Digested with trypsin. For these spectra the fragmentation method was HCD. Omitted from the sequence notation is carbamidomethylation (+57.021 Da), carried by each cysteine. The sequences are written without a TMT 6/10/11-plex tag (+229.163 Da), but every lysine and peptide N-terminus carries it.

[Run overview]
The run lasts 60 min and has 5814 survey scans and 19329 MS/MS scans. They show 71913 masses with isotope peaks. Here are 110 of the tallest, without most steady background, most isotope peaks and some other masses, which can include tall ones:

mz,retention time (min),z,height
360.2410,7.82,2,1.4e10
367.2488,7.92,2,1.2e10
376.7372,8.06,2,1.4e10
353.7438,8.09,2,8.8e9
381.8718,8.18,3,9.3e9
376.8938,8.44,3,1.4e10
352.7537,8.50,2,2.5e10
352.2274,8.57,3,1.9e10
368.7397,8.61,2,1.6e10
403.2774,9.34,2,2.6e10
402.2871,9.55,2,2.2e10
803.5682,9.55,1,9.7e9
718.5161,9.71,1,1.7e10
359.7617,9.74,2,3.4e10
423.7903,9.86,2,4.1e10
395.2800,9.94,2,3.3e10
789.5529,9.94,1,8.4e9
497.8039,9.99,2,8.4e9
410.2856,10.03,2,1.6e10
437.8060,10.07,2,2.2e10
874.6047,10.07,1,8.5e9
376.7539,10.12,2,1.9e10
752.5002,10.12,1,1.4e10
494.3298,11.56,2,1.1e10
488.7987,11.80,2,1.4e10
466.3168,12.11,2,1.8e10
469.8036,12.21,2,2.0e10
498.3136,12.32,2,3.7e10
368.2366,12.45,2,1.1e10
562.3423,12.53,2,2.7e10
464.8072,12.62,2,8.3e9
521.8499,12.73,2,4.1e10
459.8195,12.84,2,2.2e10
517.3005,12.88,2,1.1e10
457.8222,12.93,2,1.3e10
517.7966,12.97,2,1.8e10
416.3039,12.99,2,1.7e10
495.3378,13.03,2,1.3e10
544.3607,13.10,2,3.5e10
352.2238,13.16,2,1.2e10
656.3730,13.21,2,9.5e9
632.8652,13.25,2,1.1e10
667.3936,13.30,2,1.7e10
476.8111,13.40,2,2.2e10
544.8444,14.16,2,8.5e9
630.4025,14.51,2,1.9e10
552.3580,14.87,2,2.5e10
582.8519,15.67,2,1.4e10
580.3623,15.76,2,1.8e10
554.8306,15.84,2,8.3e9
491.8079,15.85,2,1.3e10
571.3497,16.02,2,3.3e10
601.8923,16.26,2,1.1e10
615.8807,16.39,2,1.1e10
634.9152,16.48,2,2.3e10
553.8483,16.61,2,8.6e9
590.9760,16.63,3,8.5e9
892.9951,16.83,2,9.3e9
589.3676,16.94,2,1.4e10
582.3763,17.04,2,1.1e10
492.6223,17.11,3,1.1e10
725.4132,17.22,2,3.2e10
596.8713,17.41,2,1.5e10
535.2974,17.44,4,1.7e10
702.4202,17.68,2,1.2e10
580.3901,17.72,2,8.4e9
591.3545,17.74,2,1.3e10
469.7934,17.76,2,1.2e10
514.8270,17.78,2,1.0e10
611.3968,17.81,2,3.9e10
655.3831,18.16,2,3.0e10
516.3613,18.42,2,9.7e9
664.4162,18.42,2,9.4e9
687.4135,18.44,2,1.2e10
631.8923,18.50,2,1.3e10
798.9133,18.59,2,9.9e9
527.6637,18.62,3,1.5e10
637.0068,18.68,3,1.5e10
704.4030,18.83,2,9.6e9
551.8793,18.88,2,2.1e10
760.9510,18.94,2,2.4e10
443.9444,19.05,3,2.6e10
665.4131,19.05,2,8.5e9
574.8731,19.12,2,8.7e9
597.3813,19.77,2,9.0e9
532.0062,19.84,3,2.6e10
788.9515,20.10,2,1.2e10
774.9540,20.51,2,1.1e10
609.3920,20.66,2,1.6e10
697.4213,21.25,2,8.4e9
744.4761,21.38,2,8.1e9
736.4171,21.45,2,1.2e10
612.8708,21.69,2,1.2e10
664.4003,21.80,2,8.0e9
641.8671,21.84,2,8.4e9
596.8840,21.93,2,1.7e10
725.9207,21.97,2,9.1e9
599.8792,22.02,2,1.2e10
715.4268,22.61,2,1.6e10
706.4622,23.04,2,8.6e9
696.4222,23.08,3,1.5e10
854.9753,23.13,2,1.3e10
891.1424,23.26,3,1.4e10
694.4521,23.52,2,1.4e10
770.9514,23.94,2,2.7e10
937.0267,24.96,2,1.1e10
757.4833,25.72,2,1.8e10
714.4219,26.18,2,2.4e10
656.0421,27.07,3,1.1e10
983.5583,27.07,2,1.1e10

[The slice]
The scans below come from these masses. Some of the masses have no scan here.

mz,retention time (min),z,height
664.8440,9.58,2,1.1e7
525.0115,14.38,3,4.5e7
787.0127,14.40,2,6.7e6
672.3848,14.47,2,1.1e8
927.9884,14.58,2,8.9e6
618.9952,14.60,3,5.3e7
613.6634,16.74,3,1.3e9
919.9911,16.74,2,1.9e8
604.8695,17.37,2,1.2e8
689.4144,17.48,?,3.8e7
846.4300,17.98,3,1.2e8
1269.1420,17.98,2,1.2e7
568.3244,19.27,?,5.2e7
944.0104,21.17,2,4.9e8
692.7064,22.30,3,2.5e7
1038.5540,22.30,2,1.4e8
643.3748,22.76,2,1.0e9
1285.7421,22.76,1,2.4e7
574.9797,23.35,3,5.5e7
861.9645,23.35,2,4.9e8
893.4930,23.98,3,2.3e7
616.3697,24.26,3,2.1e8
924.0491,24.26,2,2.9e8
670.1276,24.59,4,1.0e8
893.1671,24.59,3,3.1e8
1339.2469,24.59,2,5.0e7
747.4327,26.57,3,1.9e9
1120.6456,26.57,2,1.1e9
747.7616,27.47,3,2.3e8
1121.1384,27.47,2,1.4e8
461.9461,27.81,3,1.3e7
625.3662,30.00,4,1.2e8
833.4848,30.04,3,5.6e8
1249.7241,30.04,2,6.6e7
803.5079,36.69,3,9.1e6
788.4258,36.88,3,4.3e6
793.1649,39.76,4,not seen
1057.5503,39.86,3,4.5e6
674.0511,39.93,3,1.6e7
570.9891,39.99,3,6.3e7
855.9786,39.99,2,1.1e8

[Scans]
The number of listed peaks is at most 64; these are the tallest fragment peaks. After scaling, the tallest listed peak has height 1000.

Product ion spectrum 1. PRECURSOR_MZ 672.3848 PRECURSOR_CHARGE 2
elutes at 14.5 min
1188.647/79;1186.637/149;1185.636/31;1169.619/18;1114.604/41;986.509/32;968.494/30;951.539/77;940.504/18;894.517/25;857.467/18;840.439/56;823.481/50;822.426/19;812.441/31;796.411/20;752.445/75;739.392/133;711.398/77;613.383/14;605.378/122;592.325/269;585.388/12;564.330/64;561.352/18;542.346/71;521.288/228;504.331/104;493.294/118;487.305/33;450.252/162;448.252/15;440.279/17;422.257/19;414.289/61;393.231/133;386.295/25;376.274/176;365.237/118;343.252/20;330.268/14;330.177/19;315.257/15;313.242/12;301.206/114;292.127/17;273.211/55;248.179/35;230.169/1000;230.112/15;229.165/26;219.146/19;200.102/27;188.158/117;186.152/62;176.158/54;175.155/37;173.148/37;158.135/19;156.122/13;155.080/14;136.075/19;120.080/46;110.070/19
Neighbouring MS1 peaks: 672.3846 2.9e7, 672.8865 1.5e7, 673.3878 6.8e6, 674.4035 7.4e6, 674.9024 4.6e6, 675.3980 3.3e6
Peptide: YGAAFTQK, 99%
Peaks accounted for: 230.169 tag ion; 592.325 b4; 521.288 b3; 376.274 y1; 450.252 b2; 393.231 b1; 739.392 b5; 605.378 y3; 365.237 a1; 493.294 a3; 504.331 y2; 951.539 y7; 711.398 a5; 752.445 y4; 564.330 a4; 840.439 b6; 823.481 y5; 120.080 Imm-F; 487.305 y2-NH3; 812.441 a6; 968.494 b7; 200.102 int. GAA; 894.517 y6; 422.257 a2; 822.426 b6-H2O; 136.075 Imm-Y; 940.504 a7; 230.112 int. TQ

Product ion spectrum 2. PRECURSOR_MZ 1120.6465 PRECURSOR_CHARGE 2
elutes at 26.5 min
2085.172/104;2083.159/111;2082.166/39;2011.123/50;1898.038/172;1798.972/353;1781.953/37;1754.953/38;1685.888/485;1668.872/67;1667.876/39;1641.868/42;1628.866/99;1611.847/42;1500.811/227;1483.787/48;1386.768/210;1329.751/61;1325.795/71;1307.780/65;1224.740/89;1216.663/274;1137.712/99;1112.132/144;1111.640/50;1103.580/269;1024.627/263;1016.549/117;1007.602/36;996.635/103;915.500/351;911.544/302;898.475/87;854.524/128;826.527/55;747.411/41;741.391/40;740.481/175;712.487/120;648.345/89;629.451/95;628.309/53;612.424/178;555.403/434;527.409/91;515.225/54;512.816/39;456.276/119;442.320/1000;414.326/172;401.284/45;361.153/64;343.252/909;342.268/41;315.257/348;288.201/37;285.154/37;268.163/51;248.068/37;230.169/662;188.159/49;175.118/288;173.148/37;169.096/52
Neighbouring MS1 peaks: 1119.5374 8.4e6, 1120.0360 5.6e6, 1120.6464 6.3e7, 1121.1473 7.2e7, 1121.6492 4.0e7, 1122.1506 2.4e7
Peptide: LVIGQNGILSTPAVSCIIR, 99%
Peaks accounted for: 442.320 b2; 343.252 b1; 230.169 tag ion; 1685.888 y16; 555.403 b3; 1798.972 y17; 915.500 y8; 315.257 a1; 911.544 b7; 175.118 y1; 1216.663 y11; 1103.580 y10; 1024.627 b8; 1500.811 y14; 1386.768 y13; 612.424 b4; 740.481 b5; 414.326 a2; 1898.038 y18; 1112.132 prec-NH3++; 854.524 b6; 712.487 a5; 1016.549 y9; 996.635 a8; 1137.712 b9; 1628.866 y15; 527.409 a3; 648.345 y5; 1224.740 b10; 898.475 y8-NH3; 1325.795 b11; 1668.872 y16-NH3; 1307.780 b11-H2O; 361.153 int. SCI; 1329.751 y12; 826.527 a6; 515.225 int. PAVSC; 628.309 int. PAVSCI; 169.096 int. PA; 268.163 int. PAV; 1111.640 prec-H2O++; 1483.787 y14-NH3; 401.284 y3; 1611.847 y15-NH3; 747.411 y6; 1667.876 y16-H2O; 288.201 y2; 1781.953 y17-NH3; 248.068 int. SC; 285.154 int. NGI; 1007.602 b8-NH3

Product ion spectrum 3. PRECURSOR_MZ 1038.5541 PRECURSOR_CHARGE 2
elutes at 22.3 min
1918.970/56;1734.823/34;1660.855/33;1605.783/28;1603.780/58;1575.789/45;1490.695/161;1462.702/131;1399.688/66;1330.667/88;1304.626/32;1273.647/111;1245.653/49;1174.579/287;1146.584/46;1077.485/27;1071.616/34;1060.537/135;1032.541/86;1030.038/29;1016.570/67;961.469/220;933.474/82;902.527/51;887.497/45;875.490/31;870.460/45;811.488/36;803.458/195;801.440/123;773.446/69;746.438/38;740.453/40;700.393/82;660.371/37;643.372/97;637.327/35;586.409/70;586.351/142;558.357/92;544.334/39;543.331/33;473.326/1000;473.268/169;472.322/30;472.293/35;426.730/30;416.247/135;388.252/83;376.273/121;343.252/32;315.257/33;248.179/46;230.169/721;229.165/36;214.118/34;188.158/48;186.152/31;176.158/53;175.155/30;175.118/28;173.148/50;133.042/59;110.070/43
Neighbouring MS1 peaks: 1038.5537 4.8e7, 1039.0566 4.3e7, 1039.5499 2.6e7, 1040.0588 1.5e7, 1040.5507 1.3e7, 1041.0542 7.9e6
Peptide: WGLGGTCVNVGCIPK, 99%
Peaks accounted for: 473.326 y2; 230.169 tag ion; 1174.579 b9; 961.469 b7; 803.458 y5; 473.268 b2; 1490.695 b12; 586.351 b3; 1060.537 b8; 416.247 b1; 1462.702 a12; 801.440 b6; 376.273 y1; 1273.647 b10; 643.372 b4; 558.357 a3; 1330.667 b11; 1032.541 a8; 388.252 a1; 700.393 b5; 933.474 a7; 586.409 y3; 773.446 a6; 1016.570 y7; 133.042 Imm-C(cam); 1603.780 b13; 902.527 y6; 1245.653 a10; 1146.584 a9; 1575.789 a13; 746.438 y4; 214.118 int. VN; 1660.855 y14; 1030.038 prec-NH3++

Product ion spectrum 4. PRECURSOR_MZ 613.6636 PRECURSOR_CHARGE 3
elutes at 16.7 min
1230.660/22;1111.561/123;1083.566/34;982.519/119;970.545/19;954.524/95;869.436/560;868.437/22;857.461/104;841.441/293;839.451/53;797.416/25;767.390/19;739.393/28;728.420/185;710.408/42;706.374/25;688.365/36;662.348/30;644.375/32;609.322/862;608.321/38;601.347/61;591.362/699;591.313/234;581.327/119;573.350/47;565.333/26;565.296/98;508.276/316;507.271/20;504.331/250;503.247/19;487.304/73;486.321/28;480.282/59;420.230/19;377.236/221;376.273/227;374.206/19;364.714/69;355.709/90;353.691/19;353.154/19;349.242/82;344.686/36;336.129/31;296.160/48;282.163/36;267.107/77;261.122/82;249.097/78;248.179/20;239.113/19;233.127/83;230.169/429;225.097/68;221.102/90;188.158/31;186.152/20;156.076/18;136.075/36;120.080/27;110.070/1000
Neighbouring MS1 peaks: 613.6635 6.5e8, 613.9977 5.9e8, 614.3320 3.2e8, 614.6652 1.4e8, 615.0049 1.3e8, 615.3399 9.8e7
Peptide: FMTPYIEHSQK, 99%
Peaks accounted for: 110.070 Imm-H; 609.322 b3; 591.362 y3; 869.436 b5; 230.169 tag ion; 508.276 b2; 841.441 a5; 504.331 y2; 591.313 b3-H2O; 376.273 y1; 377.236 b1; 728.420 y4; 1111.561 b7; 982.519 b6; 581.327 a3; 857.461 y5; 954.524 a6; 355.709 y4-H2O++; 233.127 int. PY-CO; 261.122 int. PY; 349.242 a1; 249.097 int. EH-H2O; 267.107 int. EH; 487.304 y2-NH3; 364.714 y4++; 225.097 int. HS; 480.282 a2; 839.451 y5-H2O; 573.350 y3-H2O; 710.408 y4-H2O; 136.075 Imm-Y; 688.365 b4-H2O; 1083.566 a7; 486.321 y2-H2O; 120.080 Imm-F; 706.374 b4; 1230.660 y8; 970.545 y6; 239.113 int. EH-CO; 353.154 int. HSQ; 374.206 int. PYI; 503.247 int. PYIE; 420.230 y5-H2O++

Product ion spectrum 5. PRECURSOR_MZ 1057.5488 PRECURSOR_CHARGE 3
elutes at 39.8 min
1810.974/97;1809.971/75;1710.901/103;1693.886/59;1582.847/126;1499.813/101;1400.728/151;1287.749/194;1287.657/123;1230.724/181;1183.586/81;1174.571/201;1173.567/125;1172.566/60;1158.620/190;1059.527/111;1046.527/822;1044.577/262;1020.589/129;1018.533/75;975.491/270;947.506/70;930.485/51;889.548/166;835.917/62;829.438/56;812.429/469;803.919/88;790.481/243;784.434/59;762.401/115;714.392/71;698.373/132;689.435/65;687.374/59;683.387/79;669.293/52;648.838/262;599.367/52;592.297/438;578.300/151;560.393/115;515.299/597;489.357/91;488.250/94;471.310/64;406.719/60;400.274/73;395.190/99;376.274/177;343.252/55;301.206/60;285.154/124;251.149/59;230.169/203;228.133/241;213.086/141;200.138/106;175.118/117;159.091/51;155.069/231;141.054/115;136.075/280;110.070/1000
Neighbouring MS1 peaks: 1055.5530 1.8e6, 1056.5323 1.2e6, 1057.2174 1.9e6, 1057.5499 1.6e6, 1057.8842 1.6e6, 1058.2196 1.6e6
Peptide: LGDPAEYAHLVQM[+15.9949]VIENPFLNGEVIR with an M+1 precursor, 99%
Peaks accounted for: 110.070 Imm-H; 1046.527 b8; 515.299 b3; 812.429 b6; 592.297 b9++; 136.075 Imm-Y; 975.491 b7; 648.838 b10++; 1044.577 y9; 228.133 int. VQ; 230.169 tag ion; 1158.620 y10; 213.086 int. DP; 698.373 b11++; 1582.847 y14-CH4SO; 285.154 int. LNG; 1287.657 y11; 175.118 y1; 762.401 b12++; 200.138 int. VQ-CO; 1710.901 y15-CH4SO; 1499.813 y13; 1810.974 y16-CH4SO 13C; 488.250 int. LVQM[+15.9949]; 1183.586 b9; 683.387 b5; 1018.533 a8; 1809.971 y16-CH4SO; 400.274 b2; 835.917 b13++; 251.149 int. HL; 784.434 a6; 687.374 y6; 343.252 b1; 669.293 int. PAEYAH

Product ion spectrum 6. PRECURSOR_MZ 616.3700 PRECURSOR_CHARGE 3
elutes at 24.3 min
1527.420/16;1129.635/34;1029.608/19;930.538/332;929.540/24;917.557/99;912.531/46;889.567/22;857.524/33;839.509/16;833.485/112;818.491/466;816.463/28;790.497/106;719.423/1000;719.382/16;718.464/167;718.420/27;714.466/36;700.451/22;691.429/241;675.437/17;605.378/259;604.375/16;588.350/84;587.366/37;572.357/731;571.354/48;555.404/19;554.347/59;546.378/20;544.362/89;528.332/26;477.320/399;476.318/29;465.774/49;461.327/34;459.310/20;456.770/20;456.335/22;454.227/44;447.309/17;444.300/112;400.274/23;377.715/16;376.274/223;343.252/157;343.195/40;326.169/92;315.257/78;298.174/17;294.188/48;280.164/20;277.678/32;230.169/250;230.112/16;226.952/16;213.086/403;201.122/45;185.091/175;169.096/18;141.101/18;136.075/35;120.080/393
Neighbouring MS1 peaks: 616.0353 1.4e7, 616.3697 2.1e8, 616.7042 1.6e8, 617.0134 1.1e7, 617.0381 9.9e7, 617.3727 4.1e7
Peptide: ITQFVVPDLQTK, 99%
Peaks accounted for: 719.423 b4; 572.357 b3; 818.491 b5; 213.086 int. PD; 477.320 y2; 120.080 Imm-F; 930.538 y6; 605.378 y3; 230.169 tag ion; 691.429 a4; 376.274 y1; 185.091 int. PD-CO; 718.464 y4; 343.252 b1; 833.485 y5; 444.300 b2; 790.497 a5; 917.557 b6; 326.169 int. PDL; 544.362 a3; 588.350 y3-NH3; 315.257 a1; 554.347 b3-H2O; 465.774 y6++; 294.188 y3-H2O++; 912.531 y6-H2O; 454.227 int. PDLQ; 343.195 int. LQT; 587.366 y3-H2O; 1129.635 b8; 816.463 y5-NH3; 889.567 a6; 700.451 y4-H2O; 456.770 y6-H2O++; 459.310 y2-H2O; 1029.608 y7; 230.112 int. TQ

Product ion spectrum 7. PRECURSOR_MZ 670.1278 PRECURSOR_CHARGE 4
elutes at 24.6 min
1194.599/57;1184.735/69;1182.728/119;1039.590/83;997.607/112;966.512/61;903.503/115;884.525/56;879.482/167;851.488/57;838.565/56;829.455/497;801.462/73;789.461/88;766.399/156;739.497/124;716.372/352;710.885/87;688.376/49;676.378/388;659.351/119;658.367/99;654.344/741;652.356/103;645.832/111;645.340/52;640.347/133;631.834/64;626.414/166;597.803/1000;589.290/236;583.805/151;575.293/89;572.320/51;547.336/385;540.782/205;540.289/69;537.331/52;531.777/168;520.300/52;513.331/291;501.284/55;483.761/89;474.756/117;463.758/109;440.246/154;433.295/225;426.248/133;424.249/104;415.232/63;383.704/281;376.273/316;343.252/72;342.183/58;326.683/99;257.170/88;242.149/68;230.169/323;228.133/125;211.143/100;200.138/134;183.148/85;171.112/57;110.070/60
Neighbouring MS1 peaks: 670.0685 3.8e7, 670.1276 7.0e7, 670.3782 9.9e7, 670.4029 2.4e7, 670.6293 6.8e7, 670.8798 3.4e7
Peptide: GHLDNISNNLLIGAINIENGK, 99%
Peaks accounted for: 597.803 b9++; 654.344 b10++; 676.378 y4; 547.336 y3; 230.169 tag ion; 376.273 y1; 383.704 b5++; 589.290 b9-NH3++; 433.295 y2; 540.782 b8++; 531.777 b8-H2O++; 879.482 b6; 766.399 b5; 440.246 b6++; 200.138 int. NI-CO; 228.133 int. NI; 659.351 y4-NH3; 474.756 b7-H2O++; 903.503 y6; 645.832 b10-NH3++; 424.249 b2; 652.356 b4; 658.367 y4-H2O; 326.683 b4++; 483.761 b7++; 789.461 y5; 710.885 b11++; 242.149 int. IGA; 966.512 b7; 110.070 Imm-H; 851.488 a6; 1194.599 b9; 171.112 int. IG; 645.340 b10-H2O++; 537.331 b3

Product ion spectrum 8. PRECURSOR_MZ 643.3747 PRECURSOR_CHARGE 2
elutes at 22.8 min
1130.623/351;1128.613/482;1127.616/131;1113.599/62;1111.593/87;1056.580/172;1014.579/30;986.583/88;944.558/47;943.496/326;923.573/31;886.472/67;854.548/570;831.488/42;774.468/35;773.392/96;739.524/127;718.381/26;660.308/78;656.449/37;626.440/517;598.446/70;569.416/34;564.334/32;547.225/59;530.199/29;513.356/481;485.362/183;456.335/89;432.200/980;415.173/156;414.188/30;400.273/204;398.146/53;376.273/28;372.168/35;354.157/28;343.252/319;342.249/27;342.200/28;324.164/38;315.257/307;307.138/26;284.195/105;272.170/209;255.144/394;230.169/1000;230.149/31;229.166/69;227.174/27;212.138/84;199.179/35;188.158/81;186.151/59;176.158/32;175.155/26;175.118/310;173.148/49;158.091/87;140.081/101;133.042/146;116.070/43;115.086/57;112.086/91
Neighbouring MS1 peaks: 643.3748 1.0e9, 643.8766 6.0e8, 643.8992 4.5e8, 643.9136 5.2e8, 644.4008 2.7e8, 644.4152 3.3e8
Peptide: LGLLLDCPR, 99%
Peaks accounted for: 230.169 tag ion; 432.200 y3; 854.548 b6; 626.440 b4; 513.356 b3; 255.144 y2-NH3; 943.496 y8; 343.252 b1; 175.118 y1; 315.257 a1; 272.170 y2; 400.273 b2; 485.362 a3; 415.173 y3-NH3; 133.042 Imm-C(cam); 739.524 b5; 284.195 int. GLL; 773.392 y6; 112.086 Imm-R-NH3; 986.583 a7; 158.091 y1-NH3; 660.308 y5; 598.446 a4; 886.472 y7; 547.225 y4; 199.179 int. LL-CO; 1014.579 b7; 414.188 y3-H2O; 530.199 y4-NH3; 342.200 int. LLD; 227.174 int. LL

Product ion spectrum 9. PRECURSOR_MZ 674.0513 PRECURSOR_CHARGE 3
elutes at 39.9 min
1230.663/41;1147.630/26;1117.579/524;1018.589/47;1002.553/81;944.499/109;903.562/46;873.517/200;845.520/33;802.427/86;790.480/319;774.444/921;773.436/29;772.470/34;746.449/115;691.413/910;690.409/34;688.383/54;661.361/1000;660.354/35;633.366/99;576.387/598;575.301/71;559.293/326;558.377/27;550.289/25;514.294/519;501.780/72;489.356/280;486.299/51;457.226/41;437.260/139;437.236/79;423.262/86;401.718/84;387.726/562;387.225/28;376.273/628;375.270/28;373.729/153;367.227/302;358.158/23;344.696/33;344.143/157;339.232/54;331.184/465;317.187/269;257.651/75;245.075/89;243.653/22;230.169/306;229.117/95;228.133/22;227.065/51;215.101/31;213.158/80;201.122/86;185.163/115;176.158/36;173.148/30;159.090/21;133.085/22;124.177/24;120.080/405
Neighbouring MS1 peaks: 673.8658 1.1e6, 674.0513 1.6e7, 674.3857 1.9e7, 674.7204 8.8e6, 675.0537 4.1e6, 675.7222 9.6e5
Peptide: HFFLVEDLVDSLK, 99%
Peaks accounted for: 661.361 b3; 774.444 b4; 691.413 y4; 376.273 y1; 576.387 y3; 387.726 b4++; 1117.579 b7; 514.294 b2; 331.184 b3++; 120.080 Imm-F; 559.293 b7++; 790.480 y5; 230.169 tag ion; 367.227 b1; 489.356 y2; 873.517 b5; 344.143 int. VED; 437.260 b5++; 185.163 int. LV-CO; 746.449 a4; 633.366 a3; 229.117 int. VE; 245.075 int. ED; 201.122 int. SL; 1002.553 b6; 213.158 int. LV; 257.651 b2++; 501.780 b6++; 339.232 a1; 227.065 int. ED-H2O; 486.299 a2; 1018.589 y7; 903.562 y6; 1230.663 b8; 457.226 int. LVED; 772.470 y5-H2O; 845.520 a5; 215.101 int. VD; 558.377 y3-H2O; 1147.630 y8; 550.289 b7-H2O++; 358.158 int. EDL

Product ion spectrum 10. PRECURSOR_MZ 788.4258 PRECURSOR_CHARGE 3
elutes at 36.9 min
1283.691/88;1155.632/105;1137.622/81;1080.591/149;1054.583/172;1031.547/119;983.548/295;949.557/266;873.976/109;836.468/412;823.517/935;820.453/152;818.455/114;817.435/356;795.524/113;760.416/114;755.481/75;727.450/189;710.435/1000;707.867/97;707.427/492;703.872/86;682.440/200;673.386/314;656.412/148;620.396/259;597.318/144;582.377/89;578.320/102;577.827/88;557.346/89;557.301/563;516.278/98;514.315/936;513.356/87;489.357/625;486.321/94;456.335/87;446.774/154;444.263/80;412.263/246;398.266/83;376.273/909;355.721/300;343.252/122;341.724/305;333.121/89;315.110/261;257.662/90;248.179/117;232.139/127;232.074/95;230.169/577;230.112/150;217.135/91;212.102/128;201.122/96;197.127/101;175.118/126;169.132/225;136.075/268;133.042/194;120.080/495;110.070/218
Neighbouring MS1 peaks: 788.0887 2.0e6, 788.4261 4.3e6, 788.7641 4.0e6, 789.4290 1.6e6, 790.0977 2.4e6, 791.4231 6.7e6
Peptide: LLGCFQTVLSVELDPVEGR with an M+2 precursor, 85%
Peaks accounted for: 230.169 tag ion; 557.301 y5; 120.080 Imm-F; 673.386 b4; 133.042 Imm-C(cam); 820.453 b5; 232.139 y2; 175.118 y1; 343.252 b1; 1031.547 b7-H2O; 513.356 b3; 456.335 b2

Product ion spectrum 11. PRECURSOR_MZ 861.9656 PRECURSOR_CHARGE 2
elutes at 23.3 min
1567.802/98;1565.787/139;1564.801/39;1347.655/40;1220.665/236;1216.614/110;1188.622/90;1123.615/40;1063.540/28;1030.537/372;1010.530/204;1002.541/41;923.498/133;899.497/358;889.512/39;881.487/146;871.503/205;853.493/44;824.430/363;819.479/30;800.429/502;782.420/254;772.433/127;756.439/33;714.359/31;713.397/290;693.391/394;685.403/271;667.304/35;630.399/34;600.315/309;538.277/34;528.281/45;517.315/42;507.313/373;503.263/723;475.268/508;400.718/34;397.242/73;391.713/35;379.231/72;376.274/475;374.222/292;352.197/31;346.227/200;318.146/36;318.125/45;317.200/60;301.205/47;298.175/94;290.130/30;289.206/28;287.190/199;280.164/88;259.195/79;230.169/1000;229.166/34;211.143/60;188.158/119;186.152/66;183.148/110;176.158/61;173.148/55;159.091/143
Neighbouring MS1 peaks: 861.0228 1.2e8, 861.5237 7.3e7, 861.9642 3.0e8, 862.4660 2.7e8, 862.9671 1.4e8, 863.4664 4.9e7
Peptide: GSEPISVMWMK, 99%
Peaks accounted for: 230.169 tag ion; 503.263 b3; 475.268 a3; 800.429 b6; 376.274 y1; 693.391 y3; 507.313 y2; 1030.537 b8; 824.430 y4; 899.497 b7; 600.315 b4; 374.222 b2; 713.397 b5; 685.403 a5; 782.420 b6-H2O; 1220.665 y8; 871.503 a7; 1010.530 y6; 346.227 a2; 287.190 b1; 881.487 b7-H2O; 159.091 Imm-W; 923.498 y5; 772.433 a6; 183.148 int. PI-CO; 1216.614 b9; 298.175 int. PIS; 1188.622 a9; 280.164 int. PIS-H2O; 259.195 a1; 397.242 int. PISV; 211.143 int. PI; 528.281 int. PISVM; 318.125 int. MW; 1002.541 a8; 1123.615 y7; 1347.655 b10; 318.146 int. SVM; 714.359 int. PISVMW; 290.130 int. MW-CO

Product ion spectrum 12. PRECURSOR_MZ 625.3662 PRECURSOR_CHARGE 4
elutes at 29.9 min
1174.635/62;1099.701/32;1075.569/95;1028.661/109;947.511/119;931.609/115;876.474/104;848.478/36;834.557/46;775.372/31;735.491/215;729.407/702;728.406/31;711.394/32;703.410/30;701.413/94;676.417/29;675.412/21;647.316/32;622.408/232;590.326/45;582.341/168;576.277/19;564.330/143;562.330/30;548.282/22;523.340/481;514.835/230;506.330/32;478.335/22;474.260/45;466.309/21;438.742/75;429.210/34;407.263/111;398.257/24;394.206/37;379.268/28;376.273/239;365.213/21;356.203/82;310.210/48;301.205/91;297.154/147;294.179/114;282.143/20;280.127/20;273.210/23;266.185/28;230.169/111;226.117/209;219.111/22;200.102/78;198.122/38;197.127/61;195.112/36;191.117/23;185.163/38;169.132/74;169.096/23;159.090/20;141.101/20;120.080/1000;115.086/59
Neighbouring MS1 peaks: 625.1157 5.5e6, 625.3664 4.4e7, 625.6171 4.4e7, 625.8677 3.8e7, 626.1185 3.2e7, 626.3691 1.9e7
Peptide: APPSFFAQVPQAPPVLVFK, 99%
Peaks accounted for: 120.080 Imm-F; 729.407 b5; 523.340 y2; 376.273 y1; 622.408 y3; 514.835 y7++; 735.491 y4; 226.117 int. PQ; 582.341 b4; 297.154 int. PQA; 564.330 b4-H2O; 947.511 b7; 931.609 y6; 294.179 int. PPV; 230.169 tag ion; 407.263 int. PPVL; 1028.661 y7; 876.474 b6; 1075.569 b8; 701.413 a5; 301.205 b1; 200.102 int. AQ; 169.132 int. VP-CO; 1174.635 b9; 197.127 int. VP; 310.210 int. PVL; 834.557 y5; 590.326 int. PQAPPV; 198.122 int. PQ-CO; 394.206 int. PQAP; 848.478 a6; 195.112 int. PP; 429.210 int. PPSF; 506.330 int. PPVLV; 1099.701 y8; 647.316 int. PPSFFA; 711.394 b5-H2O; 398.257 b2; 169.096 int. AP; 273.210 a1; 191.117 int. FA-CO; 219.111 int. FA; 365.213 int. APPV; 466.309 y6++; 282.143 int. PPS; 141.101 int. AP-CO; 576.277 int. PPSFF

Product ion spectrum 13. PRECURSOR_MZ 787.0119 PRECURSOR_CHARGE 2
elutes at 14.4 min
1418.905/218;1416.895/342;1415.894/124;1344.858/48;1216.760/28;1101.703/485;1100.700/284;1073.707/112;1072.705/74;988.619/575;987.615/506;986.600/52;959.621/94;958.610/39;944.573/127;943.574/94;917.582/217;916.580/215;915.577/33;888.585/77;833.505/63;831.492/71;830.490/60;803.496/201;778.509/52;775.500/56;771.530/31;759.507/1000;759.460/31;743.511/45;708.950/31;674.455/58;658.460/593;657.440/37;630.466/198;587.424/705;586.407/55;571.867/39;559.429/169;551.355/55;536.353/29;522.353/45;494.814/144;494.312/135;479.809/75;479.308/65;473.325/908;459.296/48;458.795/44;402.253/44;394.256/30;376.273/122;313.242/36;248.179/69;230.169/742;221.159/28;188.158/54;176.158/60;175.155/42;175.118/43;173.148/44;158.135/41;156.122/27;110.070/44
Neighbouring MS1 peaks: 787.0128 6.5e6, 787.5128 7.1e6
Peptide: KSELAIPK, 99%
Peaks accounted for: 473.325 y2; 230.169 tag ion; 587.424 b1; 988.619 b5 13C; 987.615 b5; 1100.700 b6; 917.582 b4 13C; 916.580 b4; 803.496 b3; 559.429 a1; 494.814 b5++ 13C; 494.312 b5++; 376.273 y1; 959.621 a5; 888.585 a4; 1072.705 a6; 674.455 b2; 775.500 a3; 586.407 y3; 986.600 y7; 459.296 b4++ 13C; 458.795 b4++; 657.440 y4

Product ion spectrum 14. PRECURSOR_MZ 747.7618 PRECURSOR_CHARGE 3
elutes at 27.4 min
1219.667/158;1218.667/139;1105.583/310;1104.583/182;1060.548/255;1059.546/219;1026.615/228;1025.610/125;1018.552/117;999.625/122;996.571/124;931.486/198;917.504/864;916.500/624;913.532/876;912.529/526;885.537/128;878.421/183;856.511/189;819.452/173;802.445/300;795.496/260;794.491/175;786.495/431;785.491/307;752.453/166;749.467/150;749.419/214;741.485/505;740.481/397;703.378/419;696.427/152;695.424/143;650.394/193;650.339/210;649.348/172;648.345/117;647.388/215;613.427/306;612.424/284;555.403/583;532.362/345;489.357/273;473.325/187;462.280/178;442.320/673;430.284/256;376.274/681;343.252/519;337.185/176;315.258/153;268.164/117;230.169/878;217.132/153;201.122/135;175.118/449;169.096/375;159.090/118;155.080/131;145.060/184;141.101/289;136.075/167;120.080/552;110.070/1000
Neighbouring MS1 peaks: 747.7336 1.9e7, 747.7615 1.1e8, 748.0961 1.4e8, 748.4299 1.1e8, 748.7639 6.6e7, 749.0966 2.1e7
Compared with scan 2, this peptide measures about 0.99 Da heavier. The peaks in common include that scan's b1, b2, b3, b4, b5, y1 and y5. Moved by the same mass: scan 2's b7 to 912.529, b8 to 1025.610.
Peptide: LVIGQN[+0.9840]GILSTPAVSCIIR, 99%
Peaks accounted for: 230.169 tag ion; 442.320 b2; 555.403 b3; 912.529 b7; 343.252 b1; 175.118 y1; 740.481 b5; 612.424 b4; 315.258 a1; 1025.610 b8; 648.345 y5

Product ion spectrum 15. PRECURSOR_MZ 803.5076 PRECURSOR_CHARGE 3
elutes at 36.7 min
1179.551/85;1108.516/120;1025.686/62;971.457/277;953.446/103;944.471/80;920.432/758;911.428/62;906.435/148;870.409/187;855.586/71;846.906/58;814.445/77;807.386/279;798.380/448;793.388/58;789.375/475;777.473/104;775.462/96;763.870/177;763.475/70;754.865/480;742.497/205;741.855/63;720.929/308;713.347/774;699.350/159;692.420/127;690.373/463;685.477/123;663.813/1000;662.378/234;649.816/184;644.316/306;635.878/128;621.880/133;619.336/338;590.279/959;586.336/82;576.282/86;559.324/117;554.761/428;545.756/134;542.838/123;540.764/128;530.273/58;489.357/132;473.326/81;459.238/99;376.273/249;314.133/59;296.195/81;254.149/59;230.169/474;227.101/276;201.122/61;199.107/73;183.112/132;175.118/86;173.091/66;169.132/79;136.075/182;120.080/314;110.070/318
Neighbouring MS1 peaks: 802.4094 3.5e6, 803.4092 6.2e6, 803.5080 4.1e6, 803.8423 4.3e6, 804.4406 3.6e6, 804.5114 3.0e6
Peptide: TIDKPAWLGLLGPVIK, 90%
Peaks accounted for: 230.169 tag ion; 720.929 b9++; 376.273 y1; 742.497 y5; 489.357 y2; 635.878 b7++; 692.420 b8++; 685.477 y4; 542.838 b6++; 559.324 b3; 777.473 b10++; 855.586 y6; 1025.686 y8

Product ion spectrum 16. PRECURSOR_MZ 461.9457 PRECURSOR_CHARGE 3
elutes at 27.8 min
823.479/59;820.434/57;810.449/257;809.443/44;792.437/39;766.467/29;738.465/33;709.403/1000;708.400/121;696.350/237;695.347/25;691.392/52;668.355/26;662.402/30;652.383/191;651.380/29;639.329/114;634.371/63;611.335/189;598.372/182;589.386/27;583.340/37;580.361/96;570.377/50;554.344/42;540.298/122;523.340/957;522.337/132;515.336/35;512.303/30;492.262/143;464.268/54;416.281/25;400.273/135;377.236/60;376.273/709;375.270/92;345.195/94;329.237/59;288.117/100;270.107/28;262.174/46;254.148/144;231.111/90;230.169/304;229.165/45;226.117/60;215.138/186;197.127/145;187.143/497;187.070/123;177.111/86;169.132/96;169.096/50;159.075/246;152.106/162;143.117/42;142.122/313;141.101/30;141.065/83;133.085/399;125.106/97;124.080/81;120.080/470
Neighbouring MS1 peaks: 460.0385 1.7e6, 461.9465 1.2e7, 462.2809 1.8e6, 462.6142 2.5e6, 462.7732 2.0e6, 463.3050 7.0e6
Peptide: unassigned

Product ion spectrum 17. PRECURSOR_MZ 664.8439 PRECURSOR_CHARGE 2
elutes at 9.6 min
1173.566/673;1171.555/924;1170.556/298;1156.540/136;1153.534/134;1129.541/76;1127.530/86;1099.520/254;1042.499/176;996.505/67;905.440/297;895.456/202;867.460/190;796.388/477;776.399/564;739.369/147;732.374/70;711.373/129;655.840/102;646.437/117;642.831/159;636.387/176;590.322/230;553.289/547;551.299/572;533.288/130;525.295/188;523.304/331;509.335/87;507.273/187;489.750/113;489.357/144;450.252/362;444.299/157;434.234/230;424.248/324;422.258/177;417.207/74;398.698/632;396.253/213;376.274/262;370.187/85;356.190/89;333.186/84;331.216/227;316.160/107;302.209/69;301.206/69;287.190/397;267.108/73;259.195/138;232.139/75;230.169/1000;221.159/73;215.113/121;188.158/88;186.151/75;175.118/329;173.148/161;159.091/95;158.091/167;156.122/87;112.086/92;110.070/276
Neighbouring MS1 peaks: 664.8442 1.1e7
Peptide: GHEWGVTTGR, 99%
Peaks accounted for: 230.169 tag ion; 398.698 b5++; 776.399 y7; 553.289 b3; 796.388 b5; 287.190 b1; 175.118 y1; 424.248 b2; 905.440 y8; 110.070 Imm-H; 590.322 y6; 434.234 y4; 396.253 a2; 895.456 b6; 867.460 a6; 525.295 a3; 1042.499 y9; 158.091 y1-NH3; 739.369 b4; 259.195 a1; 711.373 a4; 215.113 y2-NH3; 489.750 b7-H2O++; 316.160 y3-NH3; 655.840 prec-H2O++; 159.091 Imm-W; 112.086 Imm-R-NH3; 333.186 y3; 232.139 y2; 417.207 y4-NH3; 267.108 int. HE; 996.505 b7

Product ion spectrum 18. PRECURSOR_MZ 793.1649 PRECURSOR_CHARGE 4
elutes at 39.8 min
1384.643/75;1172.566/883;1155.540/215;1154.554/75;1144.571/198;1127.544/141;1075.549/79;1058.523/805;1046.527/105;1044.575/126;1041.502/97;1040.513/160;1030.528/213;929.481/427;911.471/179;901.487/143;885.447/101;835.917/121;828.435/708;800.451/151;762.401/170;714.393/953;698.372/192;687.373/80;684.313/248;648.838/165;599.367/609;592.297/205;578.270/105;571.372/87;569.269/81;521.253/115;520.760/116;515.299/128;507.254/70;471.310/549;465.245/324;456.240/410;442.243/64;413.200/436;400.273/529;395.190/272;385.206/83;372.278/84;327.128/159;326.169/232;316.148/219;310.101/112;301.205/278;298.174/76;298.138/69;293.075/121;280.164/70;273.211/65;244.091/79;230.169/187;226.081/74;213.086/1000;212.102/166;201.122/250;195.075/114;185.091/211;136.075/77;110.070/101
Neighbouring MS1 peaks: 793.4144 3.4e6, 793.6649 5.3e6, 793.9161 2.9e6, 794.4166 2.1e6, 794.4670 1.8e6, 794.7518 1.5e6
Peptide: LGDPAEYAHLVQM[+15.9949]VIENPFLNGEVIR, 90%
Peaks accounted for: 400.273 b2; 592.297 b9++; 698.372 b11++; 230.169 tag ion; 762.401 b12++; 648.838 b10++; 800.451 y7; 515.299 b3; 1044.575 y9; 835.917 b13++; 1046.527 b8; 110.070 Imm-H; 885.447 b14++; 372.278 a2; 687.373 y6; 136.075 Imm-Y

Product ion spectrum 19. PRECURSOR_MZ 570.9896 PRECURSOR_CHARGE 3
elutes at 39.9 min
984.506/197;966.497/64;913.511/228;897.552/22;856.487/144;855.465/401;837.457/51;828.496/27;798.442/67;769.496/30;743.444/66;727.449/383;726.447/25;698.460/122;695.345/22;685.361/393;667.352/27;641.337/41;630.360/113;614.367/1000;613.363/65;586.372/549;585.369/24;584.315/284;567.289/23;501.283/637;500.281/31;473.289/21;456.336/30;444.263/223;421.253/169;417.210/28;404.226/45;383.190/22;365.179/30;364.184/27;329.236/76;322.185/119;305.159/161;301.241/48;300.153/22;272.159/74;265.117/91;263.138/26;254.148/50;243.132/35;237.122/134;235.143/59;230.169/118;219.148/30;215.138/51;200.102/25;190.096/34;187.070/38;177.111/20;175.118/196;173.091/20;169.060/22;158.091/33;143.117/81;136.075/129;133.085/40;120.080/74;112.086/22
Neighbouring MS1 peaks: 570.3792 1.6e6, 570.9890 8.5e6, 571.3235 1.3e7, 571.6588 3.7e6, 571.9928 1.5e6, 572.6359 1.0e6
Peptide: VDGLLEGLTYVFR, 99%
Peaks accounted for: 614.367 b4; 501.283 b3; 586.372 a4; 855.465 y7; 685.361 y5; 727.449 b5; 584.315 y4; 913.511 b7; 444.263 b2; 984.506 y8; 175.118 y1; 421.253 y3; 305.159 y2-NH3; 856.487 b6; 237.122 int. TY-CO; 136.075 Imm-Y; 322.185 y2; 230.169 tag ion; 265.117 int. TY; 329.236 b1; 272.159 int. GLT; 120.080 Imm-F; 798.442 y6; 966.497 y8-H2O; 235.143 int. YV-CO; 215.138 int. LT; 837.457 y7-H2O; 254.148 int. GLT-H2O; 301.241 a1; 404.226 y3-NH3; 187.070 int. EG; 243.132 int. LE; 158.091 y1-NH3; 828.496 a6; 667.352 y5-H2O; 364.184 int. TYV; 263.138 int. YV; 567.289 y4-NH3; 300.153 int. LEG; 112.086 Imm-R-NH3; 169.060 int. EG-H2O; 473.289 a3

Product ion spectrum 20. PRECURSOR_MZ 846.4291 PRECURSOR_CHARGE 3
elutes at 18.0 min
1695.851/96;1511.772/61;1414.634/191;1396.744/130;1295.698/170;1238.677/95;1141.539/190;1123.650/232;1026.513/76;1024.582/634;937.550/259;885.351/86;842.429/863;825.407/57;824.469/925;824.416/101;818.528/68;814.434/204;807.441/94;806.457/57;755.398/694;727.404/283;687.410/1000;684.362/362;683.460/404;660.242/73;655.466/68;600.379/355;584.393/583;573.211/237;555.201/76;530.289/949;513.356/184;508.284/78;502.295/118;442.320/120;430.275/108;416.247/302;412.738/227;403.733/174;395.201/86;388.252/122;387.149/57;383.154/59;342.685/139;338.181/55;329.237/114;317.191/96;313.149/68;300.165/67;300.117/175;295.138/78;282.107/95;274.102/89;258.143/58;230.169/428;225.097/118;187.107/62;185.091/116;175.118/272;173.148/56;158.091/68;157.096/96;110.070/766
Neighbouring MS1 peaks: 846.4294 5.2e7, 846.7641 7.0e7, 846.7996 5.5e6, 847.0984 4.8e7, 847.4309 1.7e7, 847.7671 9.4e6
Peptide: WNPGASPSDTGDVSIHSGIIAAR, 99%
Peaks accounted for: 687.410 y7; 530.289 b2; 824.469 y8; 842.429 b6; 110.070 Imm-H; 755.398 b5; 1024.582 y10; 230.169 tag ion; 684.362 b4; 600.379 y6; 416.247 b1; 727.404 a5; 175.118 y1; 937.550 y9; 573.211 int. PSDTGD; 1123.650 y11; 412.738 y8++; 814.434 a6; 1414.634 b12; 1141.539 b9; 300.117 int. PSD; 403.733 y8-H2O++; 1295.698 y13; 1396.744 y14; 388.252 a1; 225.097 int. HS; 502.295 a2; 185.091 int. SP; 430.275 y4; 824.416 b6-H2O; 157.096 int. SP-CO; 317.191 y3; 1695.851 y17; 282.107 int. PSD-H2O; 1238.677 y12; 807.441 y8-NH3; 274.102 int. DTG; 395.201 int. IHSG; 1026.513 b8; 313.149 int. PGAS; 158.091 y1-NH3; 300.165 y3-NH3; 187.107 int. VS; 1511.772 y15; 258.143 int. SGI; 387.149 int. SPSD; 806.457 y8-H2O; 825.407 b6-NH3; 338.181 int. SIH

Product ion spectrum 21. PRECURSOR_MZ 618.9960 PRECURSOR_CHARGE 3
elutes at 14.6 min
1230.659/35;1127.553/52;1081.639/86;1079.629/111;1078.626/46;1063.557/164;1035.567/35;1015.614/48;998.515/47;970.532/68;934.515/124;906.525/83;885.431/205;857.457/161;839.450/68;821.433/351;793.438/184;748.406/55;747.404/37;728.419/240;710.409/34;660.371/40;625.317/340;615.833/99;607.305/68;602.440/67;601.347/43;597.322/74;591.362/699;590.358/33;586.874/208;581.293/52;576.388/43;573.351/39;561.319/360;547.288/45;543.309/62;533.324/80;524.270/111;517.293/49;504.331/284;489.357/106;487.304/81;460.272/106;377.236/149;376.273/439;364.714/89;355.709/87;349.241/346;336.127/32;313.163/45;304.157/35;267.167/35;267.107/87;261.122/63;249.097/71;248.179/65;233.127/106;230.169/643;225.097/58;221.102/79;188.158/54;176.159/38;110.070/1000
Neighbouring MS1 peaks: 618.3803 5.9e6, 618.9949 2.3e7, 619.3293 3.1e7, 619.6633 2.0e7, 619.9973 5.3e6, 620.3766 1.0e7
Relative to scan 4, the neutral mass is about 16.00 Da heavier. Shared peaks include scan 4's b1, y1, y2, y3, y4, y4++, y5 and y8. Shifted by that mass: that scan's b2 to 524.270, b3 to 625.317, b5 to 885.431, b6 to 998.515, b7 to 1127.553.
Peptide: FM[+15.9949]TPYIEHSQK, 99%
Peaks accounted for: 110.070 Imm-H; 591.362 y3; 230.169 tag ion; 376.273 y1; 561.319 b3-CH4SO; 821.433 b5-CH4SO; 349.241 a1; 625.317 b3; 504.331 y2; 728.419 y4; 885.431 b5; 1063.557 b7-CH4SO; 857.457 y5; 377.236 b1; 934.515 b6-CH4SO; 524.270 b2; 460.272 b2-CH4SO; 233.127 int. PY-CO; 615.833 y8++; 364.714 y4++; 267.107 int. EH; 355.709 y4-H2O++; 487.304 y2-NH3; 597.322 a3; 249.097 int. EH-H2O; 607.305 b3-H2O; 839.450 y5-H2O; 261.122 int. PY; 225.097 int. HS; 1127.553 b7; 998.515 b6; 573.351 y3-H2O; 1230.659 y8; 710.409 y4-H2O

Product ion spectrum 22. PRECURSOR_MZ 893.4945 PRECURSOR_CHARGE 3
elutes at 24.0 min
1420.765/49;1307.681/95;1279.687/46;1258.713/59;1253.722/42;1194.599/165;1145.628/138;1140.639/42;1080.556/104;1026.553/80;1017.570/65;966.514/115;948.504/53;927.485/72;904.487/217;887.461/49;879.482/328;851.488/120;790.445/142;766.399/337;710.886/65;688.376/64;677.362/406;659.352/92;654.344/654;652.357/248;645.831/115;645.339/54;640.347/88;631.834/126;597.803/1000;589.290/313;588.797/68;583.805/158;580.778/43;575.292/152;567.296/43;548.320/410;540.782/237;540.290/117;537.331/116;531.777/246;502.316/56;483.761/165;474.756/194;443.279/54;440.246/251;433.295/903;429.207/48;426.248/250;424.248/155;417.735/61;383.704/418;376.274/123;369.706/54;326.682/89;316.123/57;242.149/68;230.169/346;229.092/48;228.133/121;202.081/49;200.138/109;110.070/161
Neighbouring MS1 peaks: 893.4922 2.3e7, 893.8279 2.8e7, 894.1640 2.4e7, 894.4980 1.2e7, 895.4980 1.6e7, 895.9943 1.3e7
Relative to scan 7, the neutral mass is about 0.98 Da heavier. Recurring here: scan 7's b7++, b8++, b9, b9++, b10++, b11++, y1 and y2. Moved by the same mass: scan 7's y3 to 548.320, y4 to 677.362, y5 to 790.445, y6 to 904.487.
Peptide: GHLDNISNNLLIGAINIEN[+0.9840]GK, 99%
Peaks accounted for: 597.803 b9++; 433.295 y2; 654.344 b10++; 383.704 b5++; 548.320 y3; 677.362 y4; 230.169 tag ion; 766.399 b5; 879.482 b6; 589.290 b9-NH3++; 440.246 b6++; 652.357 b4; 531.777 b8-H2O++; 540.782 b8++; 904.487 y6; 474.756 b7-H2O++; 1194.599 b9; 483.761 b7++; 110.070 Imm-H; 424.248 b2; 790.445 y5; 1145.628 y9; 376.274 y1; 228.133 int. NI; 851.488 a6; 537.331 b3; 966.514 b7; 645.831 b10-NH3++; 200.138 int. NI-CO; 1080.556 b8; 1307.681 b10; 659.352 y4-H2O; 326.682 b4++; 588.797 b9-H2O++; 242.149 int. IGA; 1017.570 y7; 710.886 b11++; 1258.713 y10; 316.123 int. SNN; 645.339 b10-H2O++; 948.504 b7-H2O; 202.081 int. SN; 887.461 y6-NH3; 1420.765 b11; 229.092 int. NN; 429.207 int. NISN; 1279.687 a10

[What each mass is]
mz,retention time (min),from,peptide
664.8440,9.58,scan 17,GHEWGVTTGR
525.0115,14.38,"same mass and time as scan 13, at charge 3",KSELAIPK
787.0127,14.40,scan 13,KSELAIPK
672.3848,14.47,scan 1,YGAAFTQK
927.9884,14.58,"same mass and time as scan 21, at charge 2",FM[+15.9949]TPYIEHSQK
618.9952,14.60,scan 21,FM[+15.9949]TPYIEHSQK
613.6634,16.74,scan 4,FMTPYIEHSQK
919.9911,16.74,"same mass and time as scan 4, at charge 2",FMTPYIEHSQK
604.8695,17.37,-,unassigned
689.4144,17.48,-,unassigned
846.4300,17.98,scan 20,WNPGASPSDTGDVSIHSGIIAAR
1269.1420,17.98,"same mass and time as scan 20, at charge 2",WNPGASPSDTGDVSIHSGIIAAR
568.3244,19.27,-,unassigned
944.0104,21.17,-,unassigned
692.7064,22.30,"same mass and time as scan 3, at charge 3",WGLGGTCVNVGCIPK
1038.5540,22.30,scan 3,WGLGGTCVNVGCIPK
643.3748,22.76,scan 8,LGLLLDCPR
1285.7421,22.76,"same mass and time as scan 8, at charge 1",LGLLLDCPR
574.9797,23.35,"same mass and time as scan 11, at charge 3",GSEPISVMWMK
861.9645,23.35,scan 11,GSEPISVMWMK
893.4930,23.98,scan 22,GHLDNISNNLLIGAINIEN[+0.9840]GK
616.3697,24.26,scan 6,ITQFVVPDLQTK
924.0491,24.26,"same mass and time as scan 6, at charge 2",ITQFVVPDLQTK
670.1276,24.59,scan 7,GHLDNISNNLLIGAINIENGK
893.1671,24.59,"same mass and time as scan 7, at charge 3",GHLDNISNNLLIGAINIENGK
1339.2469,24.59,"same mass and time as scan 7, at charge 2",GHLDNISNNLLIGAINIENGK
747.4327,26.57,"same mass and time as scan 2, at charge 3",LVIGQNGILSTPAVSCIIR
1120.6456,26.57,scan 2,LVIGQNGILSTPAVSCIIR
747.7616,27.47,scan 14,LVIGQN[+0.9840]GILSTPAVSCIIR
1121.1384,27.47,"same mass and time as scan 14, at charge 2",LVIGQN[+0.9840]GILSTPAVSCIIR
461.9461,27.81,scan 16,unassigned
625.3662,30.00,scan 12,APPSFFAQVPQAPPVLVFK
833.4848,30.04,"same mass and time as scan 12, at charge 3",APPSFFAQVPQAPPVLVFK
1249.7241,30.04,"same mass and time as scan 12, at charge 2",APPSFFAQVPQAPPVLVFK
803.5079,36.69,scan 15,TIDKPAWLGLLGPVIK
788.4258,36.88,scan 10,LLGCFQTVLSVELDPVEGR with an M+2 precursor
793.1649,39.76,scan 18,LGDPAEYAHLVQM[+15.9949]VIENPFLNGEVIR
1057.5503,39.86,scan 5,LGDPAEYAHLVQM[+15.9949]VIENPFLNGEVIR with an M+1 precursor
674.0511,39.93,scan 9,HFFLVEDLVDSLK
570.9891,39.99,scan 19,VDGLLEGLTYVFR
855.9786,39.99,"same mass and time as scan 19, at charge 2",VDGLLEGLTYVFR